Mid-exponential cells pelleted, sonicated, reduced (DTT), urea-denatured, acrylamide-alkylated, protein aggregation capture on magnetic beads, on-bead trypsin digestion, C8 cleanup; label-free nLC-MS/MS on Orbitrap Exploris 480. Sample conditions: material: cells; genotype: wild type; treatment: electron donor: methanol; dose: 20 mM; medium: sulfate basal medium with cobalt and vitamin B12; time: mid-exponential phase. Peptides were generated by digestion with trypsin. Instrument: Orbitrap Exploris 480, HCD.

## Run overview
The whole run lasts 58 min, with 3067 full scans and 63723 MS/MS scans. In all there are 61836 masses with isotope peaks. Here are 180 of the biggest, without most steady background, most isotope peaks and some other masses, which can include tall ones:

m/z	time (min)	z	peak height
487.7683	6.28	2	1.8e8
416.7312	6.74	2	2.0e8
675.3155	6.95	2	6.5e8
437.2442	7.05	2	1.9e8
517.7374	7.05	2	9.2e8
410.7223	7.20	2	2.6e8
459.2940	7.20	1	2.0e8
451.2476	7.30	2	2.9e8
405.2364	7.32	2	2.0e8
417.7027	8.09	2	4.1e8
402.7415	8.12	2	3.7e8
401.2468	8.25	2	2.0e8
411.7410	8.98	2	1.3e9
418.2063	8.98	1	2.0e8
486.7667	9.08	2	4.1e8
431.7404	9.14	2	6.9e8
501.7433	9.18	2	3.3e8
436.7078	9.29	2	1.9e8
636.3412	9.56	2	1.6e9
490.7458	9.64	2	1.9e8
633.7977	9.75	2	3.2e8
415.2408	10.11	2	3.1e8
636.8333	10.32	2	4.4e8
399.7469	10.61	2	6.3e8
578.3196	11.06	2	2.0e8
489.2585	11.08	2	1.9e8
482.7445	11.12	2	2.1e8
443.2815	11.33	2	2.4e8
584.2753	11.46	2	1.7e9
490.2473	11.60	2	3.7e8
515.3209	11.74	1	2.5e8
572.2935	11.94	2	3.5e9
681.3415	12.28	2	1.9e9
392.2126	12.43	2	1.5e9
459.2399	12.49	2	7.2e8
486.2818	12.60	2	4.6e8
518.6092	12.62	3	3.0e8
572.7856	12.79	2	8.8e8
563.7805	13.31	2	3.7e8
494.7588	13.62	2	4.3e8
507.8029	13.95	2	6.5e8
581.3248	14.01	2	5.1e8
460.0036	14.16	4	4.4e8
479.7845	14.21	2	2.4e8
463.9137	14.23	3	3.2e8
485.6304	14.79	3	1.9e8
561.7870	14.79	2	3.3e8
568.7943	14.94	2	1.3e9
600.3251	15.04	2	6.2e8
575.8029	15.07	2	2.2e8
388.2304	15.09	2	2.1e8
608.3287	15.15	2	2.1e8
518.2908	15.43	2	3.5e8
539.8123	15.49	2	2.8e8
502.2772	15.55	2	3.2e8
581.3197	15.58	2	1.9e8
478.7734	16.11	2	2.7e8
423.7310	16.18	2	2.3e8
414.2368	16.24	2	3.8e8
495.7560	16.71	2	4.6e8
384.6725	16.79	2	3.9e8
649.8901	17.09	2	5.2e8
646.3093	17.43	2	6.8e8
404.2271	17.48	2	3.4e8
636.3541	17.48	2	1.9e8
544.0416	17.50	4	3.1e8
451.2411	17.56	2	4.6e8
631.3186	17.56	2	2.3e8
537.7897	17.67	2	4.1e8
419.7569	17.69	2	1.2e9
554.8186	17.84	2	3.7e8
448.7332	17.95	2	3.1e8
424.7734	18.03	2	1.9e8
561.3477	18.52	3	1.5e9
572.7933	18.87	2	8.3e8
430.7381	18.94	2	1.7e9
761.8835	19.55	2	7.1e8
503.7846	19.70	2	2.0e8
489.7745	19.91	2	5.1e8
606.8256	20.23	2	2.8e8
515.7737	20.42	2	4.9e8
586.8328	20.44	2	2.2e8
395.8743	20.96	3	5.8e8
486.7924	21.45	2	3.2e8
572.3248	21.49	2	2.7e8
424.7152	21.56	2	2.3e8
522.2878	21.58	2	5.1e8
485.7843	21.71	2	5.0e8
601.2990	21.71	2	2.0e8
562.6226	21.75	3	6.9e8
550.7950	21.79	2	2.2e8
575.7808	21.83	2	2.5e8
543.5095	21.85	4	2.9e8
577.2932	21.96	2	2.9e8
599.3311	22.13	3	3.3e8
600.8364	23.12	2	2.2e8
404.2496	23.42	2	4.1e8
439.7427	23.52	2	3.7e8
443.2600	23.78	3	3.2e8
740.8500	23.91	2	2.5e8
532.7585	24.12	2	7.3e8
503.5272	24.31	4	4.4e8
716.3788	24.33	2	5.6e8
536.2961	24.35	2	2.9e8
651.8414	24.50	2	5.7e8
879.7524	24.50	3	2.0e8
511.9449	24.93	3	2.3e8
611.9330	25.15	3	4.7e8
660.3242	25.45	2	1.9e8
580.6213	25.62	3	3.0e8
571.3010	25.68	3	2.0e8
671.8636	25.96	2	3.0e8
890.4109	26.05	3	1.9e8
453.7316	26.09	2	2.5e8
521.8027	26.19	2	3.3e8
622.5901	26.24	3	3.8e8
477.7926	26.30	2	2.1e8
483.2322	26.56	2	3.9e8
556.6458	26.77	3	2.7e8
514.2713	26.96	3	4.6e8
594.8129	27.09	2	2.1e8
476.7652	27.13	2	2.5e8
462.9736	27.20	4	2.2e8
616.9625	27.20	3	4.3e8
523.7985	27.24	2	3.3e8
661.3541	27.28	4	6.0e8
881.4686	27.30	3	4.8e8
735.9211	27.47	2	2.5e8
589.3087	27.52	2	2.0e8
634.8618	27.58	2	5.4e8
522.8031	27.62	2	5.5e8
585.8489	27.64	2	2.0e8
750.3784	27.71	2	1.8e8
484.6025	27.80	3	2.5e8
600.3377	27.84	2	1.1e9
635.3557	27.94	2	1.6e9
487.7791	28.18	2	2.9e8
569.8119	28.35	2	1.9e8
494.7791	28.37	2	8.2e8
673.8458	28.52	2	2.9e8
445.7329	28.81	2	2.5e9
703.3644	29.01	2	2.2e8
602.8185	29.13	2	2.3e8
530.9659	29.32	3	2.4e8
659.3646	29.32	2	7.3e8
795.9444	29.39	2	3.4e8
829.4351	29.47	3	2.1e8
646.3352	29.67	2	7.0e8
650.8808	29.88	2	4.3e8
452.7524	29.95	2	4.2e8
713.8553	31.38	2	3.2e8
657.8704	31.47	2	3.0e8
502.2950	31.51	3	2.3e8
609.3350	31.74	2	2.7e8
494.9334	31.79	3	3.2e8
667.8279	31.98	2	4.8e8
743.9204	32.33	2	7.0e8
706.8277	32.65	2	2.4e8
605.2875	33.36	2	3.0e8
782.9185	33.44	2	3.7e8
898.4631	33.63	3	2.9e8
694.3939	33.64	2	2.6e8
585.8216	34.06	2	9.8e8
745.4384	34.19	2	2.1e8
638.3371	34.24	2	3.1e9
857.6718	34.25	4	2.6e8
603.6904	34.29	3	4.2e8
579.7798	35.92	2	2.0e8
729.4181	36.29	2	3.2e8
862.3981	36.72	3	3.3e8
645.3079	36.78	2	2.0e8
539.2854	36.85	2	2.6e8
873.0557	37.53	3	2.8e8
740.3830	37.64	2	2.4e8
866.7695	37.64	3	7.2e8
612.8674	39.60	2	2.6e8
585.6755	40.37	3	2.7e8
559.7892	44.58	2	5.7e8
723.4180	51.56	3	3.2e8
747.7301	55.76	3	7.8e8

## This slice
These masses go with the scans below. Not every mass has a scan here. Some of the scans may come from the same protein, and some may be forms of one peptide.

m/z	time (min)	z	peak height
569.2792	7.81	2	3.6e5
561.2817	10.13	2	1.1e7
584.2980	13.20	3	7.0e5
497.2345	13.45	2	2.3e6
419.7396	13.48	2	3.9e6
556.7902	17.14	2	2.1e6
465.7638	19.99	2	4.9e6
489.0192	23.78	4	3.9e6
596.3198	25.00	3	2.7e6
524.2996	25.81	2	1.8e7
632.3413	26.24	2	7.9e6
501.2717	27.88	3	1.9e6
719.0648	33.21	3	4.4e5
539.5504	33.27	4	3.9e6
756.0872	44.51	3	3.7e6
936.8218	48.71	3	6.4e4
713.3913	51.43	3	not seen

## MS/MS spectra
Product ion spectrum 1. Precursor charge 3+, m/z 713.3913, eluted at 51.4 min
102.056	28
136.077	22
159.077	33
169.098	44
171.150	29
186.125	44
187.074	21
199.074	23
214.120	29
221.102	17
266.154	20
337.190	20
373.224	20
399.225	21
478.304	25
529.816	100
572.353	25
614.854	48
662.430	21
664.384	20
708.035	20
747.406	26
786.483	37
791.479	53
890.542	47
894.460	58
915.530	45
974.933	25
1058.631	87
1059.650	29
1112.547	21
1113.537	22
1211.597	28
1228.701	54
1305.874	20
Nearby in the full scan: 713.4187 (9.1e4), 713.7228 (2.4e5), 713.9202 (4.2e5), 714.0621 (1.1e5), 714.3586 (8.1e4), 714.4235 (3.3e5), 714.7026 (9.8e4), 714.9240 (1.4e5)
Candidates:
1) DAPPAELGLSEPAVEAIFALK, probability 90%
Matched peaks:
| m/z | ion |
|---|---|
| 102.056 | E immonium |
| 159.077 | a(2) |
| 187.074 | b(2) |
| 266.154 | internal-APP |
| 337.190 | internal-APPA |
| 478.304 | y(4) |
| 529.816 | y(10)++ |
| 662.430 | y(6) |
| 791.479 | y(7) |
| 890.542 | y(8) |
| 1058.631 | y(10) |

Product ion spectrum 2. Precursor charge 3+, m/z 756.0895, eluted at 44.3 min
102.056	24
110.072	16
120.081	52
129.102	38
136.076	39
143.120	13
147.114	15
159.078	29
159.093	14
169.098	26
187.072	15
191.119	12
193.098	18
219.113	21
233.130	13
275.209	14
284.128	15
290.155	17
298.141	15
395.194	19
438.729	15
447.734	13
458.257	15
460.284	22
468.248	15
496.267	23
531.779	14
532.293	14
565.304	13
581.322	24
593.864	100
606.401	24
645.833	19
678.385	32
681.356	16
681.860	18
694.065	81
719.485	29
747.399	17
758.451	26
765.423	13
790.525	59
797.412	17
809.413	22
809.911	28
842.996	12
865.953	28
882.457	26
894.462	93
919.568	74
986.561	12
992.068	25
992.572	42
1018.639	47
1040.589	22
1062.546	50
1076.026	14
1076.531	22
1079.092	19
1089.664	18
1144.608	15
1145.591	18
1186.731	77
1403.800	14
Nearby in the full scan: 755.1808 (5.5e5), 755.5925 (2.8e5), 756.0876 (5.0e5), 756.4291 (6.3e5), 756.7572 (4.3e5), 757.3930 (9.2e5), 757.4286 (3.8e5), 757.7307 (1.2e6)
Compared with scan 1, the neutral mass is about 128.09 Da heavier. Recurring here: that scan's b(2). Shifted by that mass: scan 1's y(4) to 606.401 (y(5) here), y(6) to 790.525 (y(7) here), y(7) to 919.568 (y(8) here), y(8) to 1018.639 (y(9) here), y(10) to 1186.731 (y(11) here).
Candidates:
1) DAPPAELGLSEPAVEAIFALKK, probability 99%
Matched peaks:
| m/z | ion |
|---|---|
| 102.056 | E immonium |
| 120.081 | F immonium |
| 129.102 | y(1)-H2O |
| 147.114 | y(1) |
| 159.078 | a(2) |
| 187.072 | b(2) |
| 275.209 | y(2) |
| 284.128 | b(3) |
| 298.141 | internal-PAE |
| 395.194 | internal-PPAE |
| 460.284 | y(8)++ |
| 468.248 | internal-PAELG |
| 565.304 | internal-PPAELG |
| 593.864 | y(11)++ |
| 606.401 | y(5) |
| 694.065 | y(20)+++ |
| 719.485 | y(6) |
| 758.451 | y(14)++ |
| 790.525 | y(7) |
| 919.568 | y(8) |
| 992.068 | y(19)++ |
| 992.572 | y(19)++ isotope |
| 1018.639 | y(9) |
| 1040.589 | y(20)++ |
| 1089.664 | y(10) |
| 1186.731 | y(11) |

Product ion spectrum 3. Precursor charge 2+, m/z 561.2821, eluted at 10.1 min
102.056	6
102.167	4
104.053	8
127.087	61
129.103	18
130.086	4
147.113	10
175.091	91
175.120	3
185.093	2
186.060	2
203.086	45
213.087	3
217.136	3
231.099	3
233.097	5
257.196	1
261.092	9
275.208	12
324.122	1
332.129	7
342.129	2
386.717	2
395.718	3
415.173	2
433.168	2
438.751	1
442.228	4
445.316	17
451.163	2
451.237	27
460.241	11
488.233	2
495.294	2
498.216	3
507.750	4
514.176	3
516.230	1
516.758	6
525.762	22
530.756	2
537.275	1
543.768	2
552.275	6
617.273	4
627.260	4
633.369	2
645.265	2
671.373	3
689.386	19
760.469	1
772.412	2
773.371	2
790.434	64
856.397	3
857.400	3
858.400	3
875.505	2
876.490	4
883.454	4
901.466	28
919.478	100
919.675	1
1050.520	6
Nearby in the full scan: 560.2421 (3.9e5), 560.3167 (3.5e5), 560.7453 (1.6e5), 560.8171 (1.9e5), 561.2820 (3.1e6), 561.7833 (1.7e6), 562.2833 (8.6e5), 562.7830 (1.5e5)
Candidates:
1) AMETEDGLKK, probability 99%
Matched peaks:
| m/z | ion |
|---|---|
| 102.056 | E immonium |
| 104.053 | M immonium |
| 129.103 | y(1)-H2O |
| 130.086 | y(1)-NH3 |
| 147.113 | y(1) |
| 175.091 | a(2) |
| 203.086 | b(2) |
| 213.087 | internal-ET-H2O |
| 231.099 | internal-ET |
| 233.097 | internal-ME-CO |
| 257.196 | y(2)-H2O |
| 261.092 | internal-ME |
| 275.208 | y(2) |
| 332.129 | b(3) |
| 386.717 | y(7)-H2O++ |
| 395.718 | y(7)++ |
| 445.316 | y(4) |
| 451.237 | y(8)-H2O++ |
| 460.241 | y(8)++ |
| 488.233 | b(9)++ |
| 516.758 | y(9)-H2O++ |
| 525.762 | y(9)++ |
| 552.275 | p-H2O++ |
| 671.373 | y(6)-H2O |
| 689.386 | y(6) |
| 790.434 | y(7) |
| 901.466 | y(8)-H2O |
| 919.478 | y(8) |
| 1050.520 | y(9) |

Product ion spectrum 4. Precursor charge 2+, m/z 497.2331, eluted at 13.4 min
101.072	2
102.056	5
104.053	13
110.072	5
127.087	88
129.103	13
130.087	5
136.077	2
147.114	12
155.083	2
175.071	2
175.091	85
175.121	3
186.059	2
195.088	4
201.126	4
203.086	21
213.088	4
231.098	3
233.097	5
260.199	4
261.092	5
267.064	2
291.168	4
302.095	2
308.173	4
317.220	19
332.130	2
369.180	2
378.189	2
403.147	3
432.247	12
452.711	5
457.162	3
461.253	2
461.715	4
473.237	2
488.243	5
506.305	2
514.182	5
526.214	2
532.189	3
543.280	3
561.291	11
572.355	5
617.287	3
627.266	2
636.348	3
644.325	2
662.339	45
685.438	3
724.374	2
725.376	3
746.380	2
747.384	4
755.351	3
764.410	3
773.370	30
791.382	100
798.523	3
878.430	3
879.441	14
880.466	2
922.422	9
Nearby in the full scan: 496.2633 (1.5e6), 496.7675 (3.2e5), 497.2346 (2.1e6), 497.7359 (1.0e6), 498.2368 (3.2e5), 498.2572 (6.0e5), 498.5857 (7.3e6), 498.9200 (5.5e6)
Relative to scan 3, this peptide measures about 128.10 Da lighter. The peaks in common include that scan's b(2), b(3) and y(1). Shifted by that mass: scan 3's y(4) to 317.220 (y(3) here), y(6) to 561.291 (y(5) here), y(7) to 662.339 (y(6) here), y(8) to 791.382 (y(7) here), y(9) to 922.422 (y(8) here).
Candidates:
1) AMETEDGLK, probability 99%
Matched peaks:
| m/z | ion |
|---|---|
| 102.056 | E immonium |
| 104.053 | M immonium |
| 129.103 | y(1)-H2O |
| 130.087 | y(1)-NH3 |
| 147.114 | y(1) |
| 175.091 | a(2) |
| 203.086 | b(2) |
| 213.088 | internal-ET-H2O |
| 231.098 | internal-ET |
| 233.097 | internal-ME-CO |
| 260.199 | y(2) |
| 261.092 | internal-ME |
| 317.220 | y(3) |
| 332.130 | b(3) |
| 403.147 | internal-TEDG |
| 432.247 | y(4) |
| 452.711 | y(8)-H2O++ |
| 461.715 | y(8)++ |
| 543.280 | y(5)-H2O |
| 561.291 | y(5) |
| 644.325 | y(6)-H2O |
| 662.339 | y(6) |
| 773.370 | y(7)-H2O |
| 791.382 | y(7) |
| 922.422 | y(8) |

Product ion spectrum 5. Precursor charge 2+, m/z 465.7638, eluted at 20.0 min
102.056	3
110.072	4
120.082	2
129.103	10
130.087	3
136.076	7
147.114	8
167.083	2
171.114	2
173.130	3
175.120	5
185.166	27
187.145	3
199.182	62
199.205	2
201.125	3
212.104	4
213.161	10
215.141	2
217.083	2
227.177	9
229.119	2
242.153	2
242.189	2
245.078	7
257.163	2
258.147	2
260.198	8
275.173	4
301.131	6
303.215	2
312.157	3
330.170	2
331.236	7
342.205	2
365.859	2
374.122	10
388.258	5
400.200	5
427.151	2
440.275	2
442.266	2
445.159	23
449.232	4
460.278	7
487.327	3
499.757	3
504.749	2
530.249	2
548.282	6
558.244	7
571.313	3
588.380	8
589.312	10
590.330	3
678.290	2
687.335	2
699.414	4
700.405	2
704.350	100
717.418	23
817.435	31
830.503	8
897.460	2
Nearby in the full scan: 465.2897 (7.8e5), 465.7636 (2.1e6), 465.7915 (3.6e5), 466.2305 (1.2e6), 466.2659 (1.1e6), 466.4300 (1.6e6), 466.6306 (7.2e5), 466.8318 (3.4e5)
Candidates:
1) LIDEEALK, probability 99%
Matched peaks:
| m/z | ion |
|---|---|
| 102.056 | E immonium |
| 129.103 | y(1)-H2O |
| 130.087 | y(1)-NH3 |
| 147.114 | y(1) |
| 199.182 | a(2) |
| 201.125 | internal-ID-CO |
| 217.083 | internal-DE-CO |
| 227.177 | b(2) |
| 229.119 | internal-ID |
| 242.189 | y(2)-H2O |
| 245.078 | internal-DE |
| 260.198 | y(2) |
| 331.236 | y(3) |
| 342.205 | b(3) |
| 374.122 | internal-DEE |
| 442.266 | y(4)-H2O |
| 445.159 | internal-DEEA |
| 460.278 | y(4) |
| 571.313 | y(5)-H2O |
| 704.350 | y(6) |
| 817.435 | y(7) |

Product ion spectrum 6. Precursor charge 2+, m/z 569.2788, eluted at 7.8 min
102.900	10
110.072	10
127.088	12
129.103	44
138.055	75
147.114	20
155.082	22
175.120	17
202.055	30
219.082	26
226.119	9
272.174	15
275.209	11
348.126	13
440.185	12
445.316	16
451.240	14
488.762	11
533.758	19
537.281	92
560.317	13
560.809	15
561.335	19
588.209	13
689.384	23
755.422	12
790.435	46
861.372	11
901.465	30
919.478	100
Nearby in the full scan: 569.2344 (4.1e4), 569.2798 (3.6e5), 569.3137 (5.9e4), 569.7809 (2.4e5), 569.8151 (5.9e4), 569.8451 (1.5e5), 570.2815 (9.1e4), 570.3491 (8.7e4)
Against scan 3, this peptide measures about 15.99 Da heavier. Shared peaks include that scan's y(1), y(2), y(4), y(6), y(7) and y(8). Moved by the same mass, divided by the ion's charge: scan 3's b(2) to 219.082, b(3) to 348.126, y(9)++ to 533.758.
Candidates:
1) AM(ox)ETEDGLKK, probability 99%
Matched peaks:
| m/z | ion |
|---|---|
| 129.103 | y(1)-H2O |
| 147.114 | y(1) |
| 155.082 | b(2)-CH4SO |
| 219.082 | b(2) |
| 275.209 | y(2) |
| 348.126 | b(3) |
| 445.316 | y(4) |
| 451.240 | y(8)-H2O++ |
| 533.758 | y(9)++ |
| 537.281 | p-CH4SO++ |
| 689.384 | y(6) |
| 790.435 | y(7) |
| 901.465 | y(8)-H2O |
| 919.478 | y(8) |

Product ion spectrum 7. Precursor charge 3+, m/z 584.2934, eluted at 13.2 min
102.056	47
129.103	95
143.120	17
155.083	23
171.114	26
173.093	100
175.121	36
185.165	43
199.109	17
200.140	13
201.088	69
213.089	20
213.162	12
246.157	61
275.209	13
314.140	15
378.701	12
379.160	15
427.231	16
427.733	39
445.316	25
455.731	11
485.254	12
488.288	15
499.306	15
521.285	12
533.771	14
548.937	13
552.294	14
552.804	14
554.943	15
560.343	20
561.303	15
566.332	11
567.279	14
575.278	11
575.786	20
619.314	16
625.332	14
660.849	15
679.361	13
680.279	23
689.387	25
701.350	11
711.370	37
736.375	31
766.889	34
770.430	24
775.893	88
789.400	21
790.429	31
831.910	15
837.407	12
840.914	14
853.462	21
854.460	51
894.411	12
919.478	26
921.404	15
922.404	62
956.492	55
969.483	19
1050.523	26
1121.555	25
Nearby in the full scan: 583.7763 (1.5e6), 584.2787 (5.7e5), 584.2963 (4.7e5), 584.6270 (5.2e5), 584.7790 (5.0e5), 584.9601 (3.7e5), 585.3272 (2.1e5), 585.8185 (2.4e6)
Against scan 3, this peptide measures about 629.31 Da heavier. Recurring here: that scan's y(2), y(4), y(6), y(7), y(8) and y(9).
Candidates:
1) AEETAKAMETEDGLKK, probability 99%
Matched peaks:
| m/z | ion |
|---|---|
| 102.056 | E immonium |
| 129.103 | y(1)-H2O |
| 173.093 | a(2) |
| 201.088 | b(2) |
| 275.209 | y(2) |
| 445.316 | y(4) |
| 560.343 | y(5) |
| 625.332 | y(11)++ |
| 660.849 | y(12)++ |
| 689.387 | y(6) |
| 701.350 | b(7) |
| 711.370 | y(13)++ |
| 766.889 | y(14)-H2O++ |
| 775.893 | y(14)++ |
| 790.429 | y(7) |
| 831.910 | y(15)-NH3++ |
| 919.478 | y(8) |
| 1050.523 | y(9) |
| 1121.555 | y(10) |

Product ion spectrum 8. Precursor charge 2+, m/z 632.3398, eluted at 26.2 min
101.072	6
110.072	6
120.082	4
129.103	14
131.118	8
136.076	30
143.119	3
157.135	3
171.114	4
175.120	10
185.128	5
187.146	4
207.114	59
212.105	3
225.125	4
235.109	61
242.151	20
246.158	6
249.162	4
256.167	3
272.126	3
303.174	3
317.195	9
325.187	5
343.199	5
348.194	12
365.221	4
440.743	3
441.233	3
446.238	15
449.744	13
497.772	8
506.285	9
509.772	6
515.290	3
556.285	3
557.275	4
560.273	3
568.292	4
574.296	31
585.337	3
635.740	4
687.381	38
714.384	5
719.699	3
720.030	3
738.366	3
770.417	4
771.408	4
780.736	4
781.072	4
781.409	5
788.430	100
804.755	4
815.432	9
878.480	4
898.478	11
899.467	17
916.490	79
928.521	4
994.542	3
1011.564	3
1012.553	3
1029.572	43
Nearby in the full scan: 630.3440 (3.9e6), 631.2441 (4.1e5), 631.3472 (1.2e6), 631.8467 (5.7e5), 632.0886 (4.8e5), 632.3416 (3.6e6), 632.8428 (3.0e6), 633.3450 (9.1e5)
Candidates:
1) AYLQTLQEAAR, probability 99%
Matched peaks:
| m/z | ion |
|---|---|
| 101.072 | Q immonium |
| 136.076 | Y immonium |
| 175.120 | y(1) |
| 207.114 | a(2) |
| 235.109 | b(2) |
| 242.151 | internal-LQ |
| 246.158 | y(2) |
| 272.126 | internal-EAA |
| 317.195 | y(3) |
| 325.187 | internal-LQT-H2O |
| 343.199 | internal-LQT |
| 348.194 | b(3) |
| 446.238 | y(4) |
| 449.744 | y(8)-H2O++ |
| 506.285 | y(9)-H2O++ |
| 515.290 | y(9)++ |
| 556.285 | y(5)-H2O |
| 557.275 | y(5)-NH3 |
| 560.273 | b(5)-NH3 |
| 574.296 | y(5) |
| 687.381 | y(6) |
| 770.417 | y(7)-H2O |
| 771.408 | y(7)-NH3 |
| 788.430 | y(7) |
| 898.478 | y(8)-H2O |
| 899.467 | y(8)-NH3 |
| 916.490 | y(8) |
| 1011.564 | y(9)-H2O |
| 1012.553 | y(9)-NH3 |
| 1029.572 | y(9) |

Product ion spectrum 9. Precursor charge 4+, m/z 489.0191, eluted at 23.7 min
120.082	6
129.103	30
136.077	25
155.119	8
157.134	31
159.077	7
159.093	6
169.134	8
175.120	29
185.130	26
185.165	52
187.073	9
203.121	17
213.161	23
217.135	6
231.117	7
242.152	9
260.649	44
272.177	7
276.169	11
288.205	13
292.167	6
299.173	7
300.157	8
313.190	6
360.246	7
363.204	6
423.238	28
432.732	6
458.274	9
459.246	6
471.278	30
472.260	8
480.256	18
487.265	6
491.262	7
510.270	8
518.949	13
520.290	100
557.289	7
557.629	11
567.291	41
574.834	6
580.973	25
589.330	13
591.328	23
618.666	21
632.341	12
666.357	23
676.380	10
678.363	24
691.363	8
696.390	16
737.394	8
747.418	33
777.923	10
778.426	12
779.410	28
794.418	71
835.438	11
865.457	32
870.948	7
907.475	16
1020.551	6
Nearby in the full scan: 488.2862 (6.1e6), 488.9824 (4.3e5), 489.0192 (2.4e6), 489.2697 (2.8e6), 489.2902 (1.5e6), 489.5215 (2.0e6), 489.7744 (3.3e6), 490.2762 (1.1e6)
Candidates:
1) VLADYKDKIQTSAPFTR, probability 99%
Matched peaks:
| m/z | ion |
|---|---|
| 120.082 | F immonium |
| 136.077 | Y immonium |
| 159.077 | internal-SA |
| 175.120 | y(1) |
| 185.165 | a(2) |
| 187.073 | internal-AD |
| 213.161 | b(2) |
| 260.649 | y(4)++ |
| 276.169 | y(2) |
| 292.167 | internal-YK |
| 300.157 | internal-LAD |
| 423.238 | y(3) |
| 518.949 | y(13)+++ |
| 520.290 | y(4) |
| 557.289 | y(14)+++ |
| 574.834 | y(10)++ |
| 580.973 | y(15)+++ |
| 591.328 | y(5) |
| 618.666 | y(16)+++ |
| 632.341 | y(11)++ |
| 678.363 | y(6) |
| 696.390 | y(12)++ |
| 777.923 | y(13)++ |
| 778.426 | y(13)++ isotope |
| 779.410 | y(7) |
| 835.438 | y(14)++ |
| 870.948 | y(15)++ |
| 907.475 | y(8) |
| 1020.551 | y(9) |
Probably mixed in: IAGAVGFSTR, charge 2, m/z 489.77; its peaks: b(2) 185.130, b(3) 242.152, b(4) 313.190, y(4) 510.270, y(5) 567.291, y(6) 666.357, y(7) 737.394, y(8) 794.418, y(9) 865.457

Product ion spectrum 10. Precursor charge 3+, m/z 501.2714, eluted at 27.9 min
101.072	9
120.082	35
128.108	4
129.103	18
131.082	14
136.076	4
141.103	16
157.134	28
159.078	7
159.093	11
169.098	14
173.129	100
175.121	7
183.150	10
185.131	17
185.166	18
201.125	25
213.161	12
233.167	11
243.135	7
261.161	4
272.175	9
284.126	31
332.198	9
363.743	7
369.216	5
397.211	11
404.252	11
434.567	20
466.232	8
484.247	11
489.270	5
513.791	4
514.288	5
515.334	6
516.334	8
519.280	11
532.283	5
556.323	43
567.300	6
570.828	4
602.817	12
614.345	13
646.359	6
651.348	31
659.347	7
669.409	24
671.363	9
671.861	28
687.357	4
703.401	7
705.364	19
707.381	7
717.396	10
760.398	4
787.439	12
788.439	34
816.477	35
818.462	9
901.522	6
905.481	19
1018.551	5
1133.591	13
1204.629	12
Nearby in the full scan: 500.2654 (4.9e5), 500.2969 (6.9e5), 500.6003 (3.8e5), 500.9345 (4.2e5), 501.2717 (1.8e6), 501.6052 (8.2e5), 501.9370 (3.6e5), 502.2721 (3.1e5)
Candidates:
1) TVPADLSLWDKEK, probability 99%
Matched peaks:
| m/z | ion |
|---|---|
| 129.103 | y(1)-H2O |
| 159.093 | W immonium |
| 173.129 | a(2) |
| 201.125 | b(2) |
| 284.126 | internal-PAD |
| 369.216 | b(4) |
| 397.211 | internal-PADL |
| 404.252 | y(3) |
| 434.567 | y(11)+++ |
| 466.232 | b(5)-H2O |
| 484.247 | b(5) |
| 519.280 | y(4) |
| 567.300 | y(9)++ |
| 602.817 | y(10)++ |
| 651.348 | y(11)++ |
| 687.357 | y(5)-H2O |
| 705.364 | y(5) |
| 905.481 | y(7) |
| 1018.551 | y(8) |
| 1133.591 | y(9) |
| 1204.629 | y(10) |

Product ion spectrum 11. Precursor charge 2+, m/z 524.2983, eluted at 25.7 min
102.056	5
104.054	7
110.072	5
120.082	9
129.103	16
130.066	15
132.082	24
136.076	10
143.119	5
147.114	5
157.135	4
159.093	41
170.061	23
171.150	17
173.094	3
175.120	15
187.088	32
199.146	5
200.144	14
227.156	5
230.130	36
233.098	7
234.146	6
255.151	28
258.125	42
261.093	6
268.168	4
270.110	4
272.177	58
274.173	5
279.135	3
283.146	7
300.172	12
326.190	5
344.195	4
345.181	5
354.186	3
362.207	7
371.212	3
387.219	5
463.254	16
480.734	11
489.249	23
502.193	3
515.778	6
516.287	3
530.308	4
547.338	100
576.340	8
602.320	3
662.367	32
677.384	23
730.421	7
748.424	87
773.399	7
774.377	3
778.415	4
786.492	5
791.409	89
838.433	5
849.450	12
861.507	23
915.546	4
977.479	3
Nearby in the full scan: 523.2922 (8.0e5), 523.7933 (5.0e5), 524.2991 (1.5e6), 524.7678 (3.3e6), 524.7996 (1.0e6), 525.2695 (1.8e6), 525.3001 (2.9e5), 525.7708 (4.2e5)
Candidates:
1) WLATLTQSK, probability 99%
Matched peaks:
| m/z | ion |
|---|---|
| 129.103 | y(1)-H2O |
| 147.114 | y(1) |
| 159.093 | W immonium |
| 234.146 | y(2) |
| 272.177 | a(2) |
| 300.172 | b(2) |
| 344.195 | y(3)-H2O |
| 345.181 | y(3)-NH3 |
| 362.207 | y(3) |
| 371.212 | b(3) |
| 463.254 | y(4) |
| 576.340 | y(5) |
| 677.384 | y(6) |
| 730.421 | y(7)-H2O |
| 748.424 | y(7) |
| 861.507 | y(8) |

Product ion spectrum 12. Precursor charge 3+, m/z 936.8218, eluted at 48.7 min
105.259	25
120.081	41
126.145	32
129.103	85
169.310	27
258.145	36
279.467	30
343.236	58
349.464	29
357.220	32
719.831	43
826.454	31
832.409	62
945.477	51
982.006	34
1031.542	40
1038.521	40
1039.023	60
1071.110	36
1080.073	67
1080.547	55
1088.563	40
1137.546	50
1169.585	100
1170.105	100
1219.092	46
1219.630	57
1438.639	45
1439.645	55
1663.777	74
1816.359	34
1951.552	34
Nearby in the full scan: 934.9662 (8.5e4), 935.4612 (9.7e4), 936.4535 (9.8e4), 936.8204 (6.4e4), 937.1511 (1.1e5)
Candidates:
1) LSGLVYVDALLPKPGDSFAGMAGEPFR at M+1, probability 90%
Matched peaks:
| m/z | ion |
|---|---|
| 120.081 | F immonium |
| 258.145 | b(3) |
| 719.831 | y(14)++ |
| 832.409 | y(16)++ |
| 945.477 | y(18)++ |
| 1038.521 | y(20)++ |
| 1039.023 | y(20)++ isotope |
| 1169.585 | y(22)++ |
| 1219.092 | y(23)++ |
| 1438.639 | y(14) |
| 1439.645 | y(14) isotope |
| 1663.777 | y(16) |

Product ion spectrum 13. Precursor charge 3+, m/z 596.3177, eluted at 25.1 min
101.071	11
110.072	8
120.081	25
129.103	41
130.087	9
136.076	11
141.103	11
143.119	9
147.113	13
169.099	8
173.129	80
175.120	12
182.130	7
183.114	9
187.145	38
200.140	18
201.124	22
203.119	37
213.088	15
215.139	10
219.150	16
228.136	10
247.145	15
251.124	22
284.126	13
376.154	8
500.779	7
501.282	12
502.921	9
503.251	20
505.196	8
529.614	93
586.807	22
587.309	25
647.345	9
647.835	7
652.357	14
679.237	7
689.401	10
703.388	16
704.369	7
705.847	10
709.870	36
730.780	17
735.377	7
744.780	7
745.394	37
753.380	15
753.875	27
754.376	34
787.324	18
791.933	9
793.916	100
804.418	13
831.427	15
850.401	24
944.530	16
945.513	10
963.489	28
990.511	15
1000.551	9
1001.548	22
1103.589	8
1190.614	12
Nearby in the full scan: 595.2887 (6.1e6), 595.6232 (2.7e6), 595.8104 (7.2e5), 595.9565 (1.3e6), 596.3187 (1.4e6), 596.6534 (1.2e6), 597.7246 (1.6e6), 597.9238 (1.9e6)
Relative to scan 10, this peptide measures about 285.14 Da heavier. Recurring here: that scan's b(2). Moved by the same mass, divided by the ion's charge: scan 10's y(3) to 689.401 (y(5) here), y(4) to 804.418 (y(6) here), y(5) to 990.511 (y(7) here), y(7) to 1190.614 (y(9) here), y(9)++ to 709.870 (y(11)++ here).
Candidates:
1) TVPADLSLWDKEKER, probability 99%
Matched peaks:
| m/z | ion |
|---|---|
| 173.129 | a(2) |
| 175.120 | y(1) |
| 183.114 | b(2)-H2O |
| 201.124 | b(2) |
| 284.126 | internal-PAD |
| 529.614 | y(13)+++ |
| 586.807 | y(9)-H2O++ |
| 587.309 | y(9)-H2O++ isotope |
| 652.357 | y(10)++ |
| 689.401 | y(5) |
| 709.870 | y(11)++ |
| 745.394 | y(12)++ |
| 793.916 | y(13)++ |
| 804.418 | y(6) |
| 990.511 | y(7) |
| 1103.589 | y(8) |
| 1190.614 | y(9) |

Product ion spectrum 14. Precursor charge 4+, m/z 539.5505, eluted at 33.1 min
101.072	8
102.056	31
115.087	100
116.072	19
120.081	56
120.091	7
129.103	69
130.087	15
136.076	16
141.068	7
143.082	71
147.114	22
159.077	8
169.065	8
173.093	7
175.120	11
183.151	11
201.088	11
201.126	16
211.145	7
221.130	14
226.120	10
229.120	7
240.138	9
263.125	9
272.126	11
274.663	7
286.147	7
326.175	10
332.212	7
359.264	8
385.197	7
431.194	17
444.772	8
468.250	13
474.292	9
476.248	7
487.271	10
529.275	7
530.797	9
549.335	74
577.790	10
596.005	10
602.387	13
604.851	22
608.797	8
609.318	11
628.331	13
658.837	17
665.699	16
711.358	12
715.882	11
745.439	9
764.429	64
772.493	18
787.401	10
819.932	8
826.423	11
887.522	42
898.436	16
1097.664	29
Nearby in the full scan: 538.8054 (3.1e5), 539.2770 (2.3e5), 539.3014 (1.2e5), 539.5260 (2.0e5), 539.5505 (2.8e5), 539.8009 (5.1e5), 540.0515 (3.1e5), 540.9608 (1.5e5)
Candidates:
1) AAEVKEPGFEPLDAVKDVIK, probability 99%
Matched peaks:
| m/z | ion |
|---|---|
| 102.056 | E immonium |
| 115.087 | a(2) |
| 120.081 | F immonium |
| 129.103 | y(1)-H2O |
| 130.087 | y(1)-NH3 |
| 143.082 | b(2) |
| 147.114 | y(1) |
| 173.093 | internal-AE-CO |
| 183.151 | internal-PL-CO |
| 201.088 | internal-AE |
| 201.126 | internal-EV-CO |
| 211.145 | internal-PL |
| 229.120 | internal-EV |
| 272.126 | b(3) |
| 326.175 | internal-PLD |
| 359.264 | y(3) |
| 431.194 | internal-EPGF |
| 474.292 | y(4) |
| 549.335 | y(10)++ |
| 602.387 | y(5) |
| 604.851 | y(11)-H2O++ |
| 628.331 | b(6) |
| 764.429 | y(14)++ |
| 772.493 | y(7) |
| 819.932 | y(15)-H2O++ |
| 887.522 | y(8) |
| 1097.664 | y(10) |

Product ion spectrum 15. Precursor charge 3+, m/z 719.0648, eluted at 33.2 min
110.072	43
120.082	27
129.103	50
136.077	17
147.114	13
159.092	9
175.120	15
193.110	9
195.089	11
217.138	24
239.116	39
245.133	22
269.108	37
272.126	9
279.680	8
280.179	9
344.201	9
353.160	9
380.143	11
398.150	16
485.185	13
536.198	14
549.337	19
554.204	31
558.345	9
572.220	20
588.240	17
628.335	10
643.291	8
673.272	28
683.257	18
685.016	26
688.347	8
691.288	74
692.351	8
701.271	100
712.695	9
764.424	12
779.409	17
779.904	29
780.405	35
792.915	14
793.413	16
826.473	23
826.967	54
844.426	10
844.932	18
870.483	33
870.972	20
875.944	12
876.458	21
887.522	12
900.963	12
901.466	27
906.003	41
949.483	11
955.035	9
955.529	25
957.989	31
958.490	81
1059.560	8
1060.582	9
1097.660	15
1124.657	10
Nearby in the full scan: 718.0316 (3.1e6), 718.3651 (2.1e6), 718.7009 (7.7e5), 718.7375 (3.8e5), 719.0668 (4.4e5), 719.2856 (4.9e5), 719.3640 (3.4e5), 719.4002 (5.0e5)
Same neutral mass as scan 14, at another charge and at about the same time. Shared peaks include scan 14's b(3), b(6), y(1), y(8), y(10), y(10)++ and y(14)++.
Candidates:
1) AAEVKEPGFEPLDAVKDVIK, probability 90%
Matched peaks:
| m/z | ion |
|---|---|
| 120.082 | F immonium |
| 129.103 | y(1)-H2O |
| 147.114 | y(1) |
| 272.126 | b(3) |
| 549.337 | y(10)++ |
| 628.335 | b(6) |
| 692.351 | b(13)++ |
| 764.424 | y(14)++ |
| 870.483 | y(8)-NH3 |
| 887.522 | y(8) |
| 1097.660 | y(10) |

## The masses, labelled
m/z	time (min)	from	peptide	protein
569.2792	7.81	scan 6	AM(ox)ETEDGLKK	Periplasmic chaperone PpiD (A0A4P6HMG5)
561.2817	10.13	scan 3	AMETEDGLKK	Periplasmic chaperone PpiD (A0A4P6HMG5)
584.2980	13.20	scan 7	AEETAKAMETEDGLKK	Periplasmic chaperone PpiD (A0A4P6HMG5)
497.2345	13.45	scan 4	AMETEDGLK	Periplasmic chaperone PpiD (A0A4P6HMG5)
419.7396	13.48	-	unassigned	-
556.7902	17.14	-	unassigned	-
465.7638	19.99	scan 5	LIDEEALK	Periplasmic chaperone PpiD (A0A4P6HMG5)
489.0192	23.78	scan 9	VLADYKDKIQTSAPFTR	Periplasmic chaperone PpiD (A0A4P6HMG5)
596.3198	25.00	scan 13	TVPADLSLWDKEKER	Periplasmic chaperone PpiD (A0A4P6HMG5)
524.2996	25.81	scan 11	WLATLTQSK	Periplasmic chaperone PpiD (A0A4P6HMG5)
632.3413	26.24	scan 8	AYLQTLQEAAR	Periplasmic chaperone PpiD (A0A4P6HMG5)
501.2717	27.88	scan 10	TVPADLSLWDKEK	Periplasmic chaperone PpiD (A0A4P6HMG5)
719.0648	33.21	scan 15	AAEVKEPGFEPLDAVKDVIK	Periplasmic chaperone PpiD (A0A4P6HMG5)
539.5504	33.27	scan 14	AAEVKEPGFEPLDAVKDVIK	Periplasmic chaperone PpiD (A0A4P6HMG5)
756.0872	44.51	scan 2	DAPPAELGLSEPAVEAIFALKK	Periplasmic chaperone PpiD (A0A4P6HMG5)
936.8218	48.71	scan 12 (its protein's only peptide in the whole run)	LSGLVYVDALLPKPGDSFAGMAGEPFR at M+1	Esterase (A0A4P6I0S3) (rests on one peptide)
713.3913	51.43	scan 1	DAPPAELGLSEPAVEAIFALK	Periplasmic chaperone PpiD (A0A4P6HMG5)

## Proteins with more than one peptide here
- Scans 1, 2, 3, 4, 5, 6, 7, 8, 9, 10, 11, 13, 14 and 15: 12 peptides of Periplasmic chaperone PpiD (C3Y92_03140, A0A4P6HMG5, Solidesulfovibrio carbinolicus). These scans cover residues 434-455, 474-493, 496-503, 509-541, 585-608 and 615-625 of its 650 residues.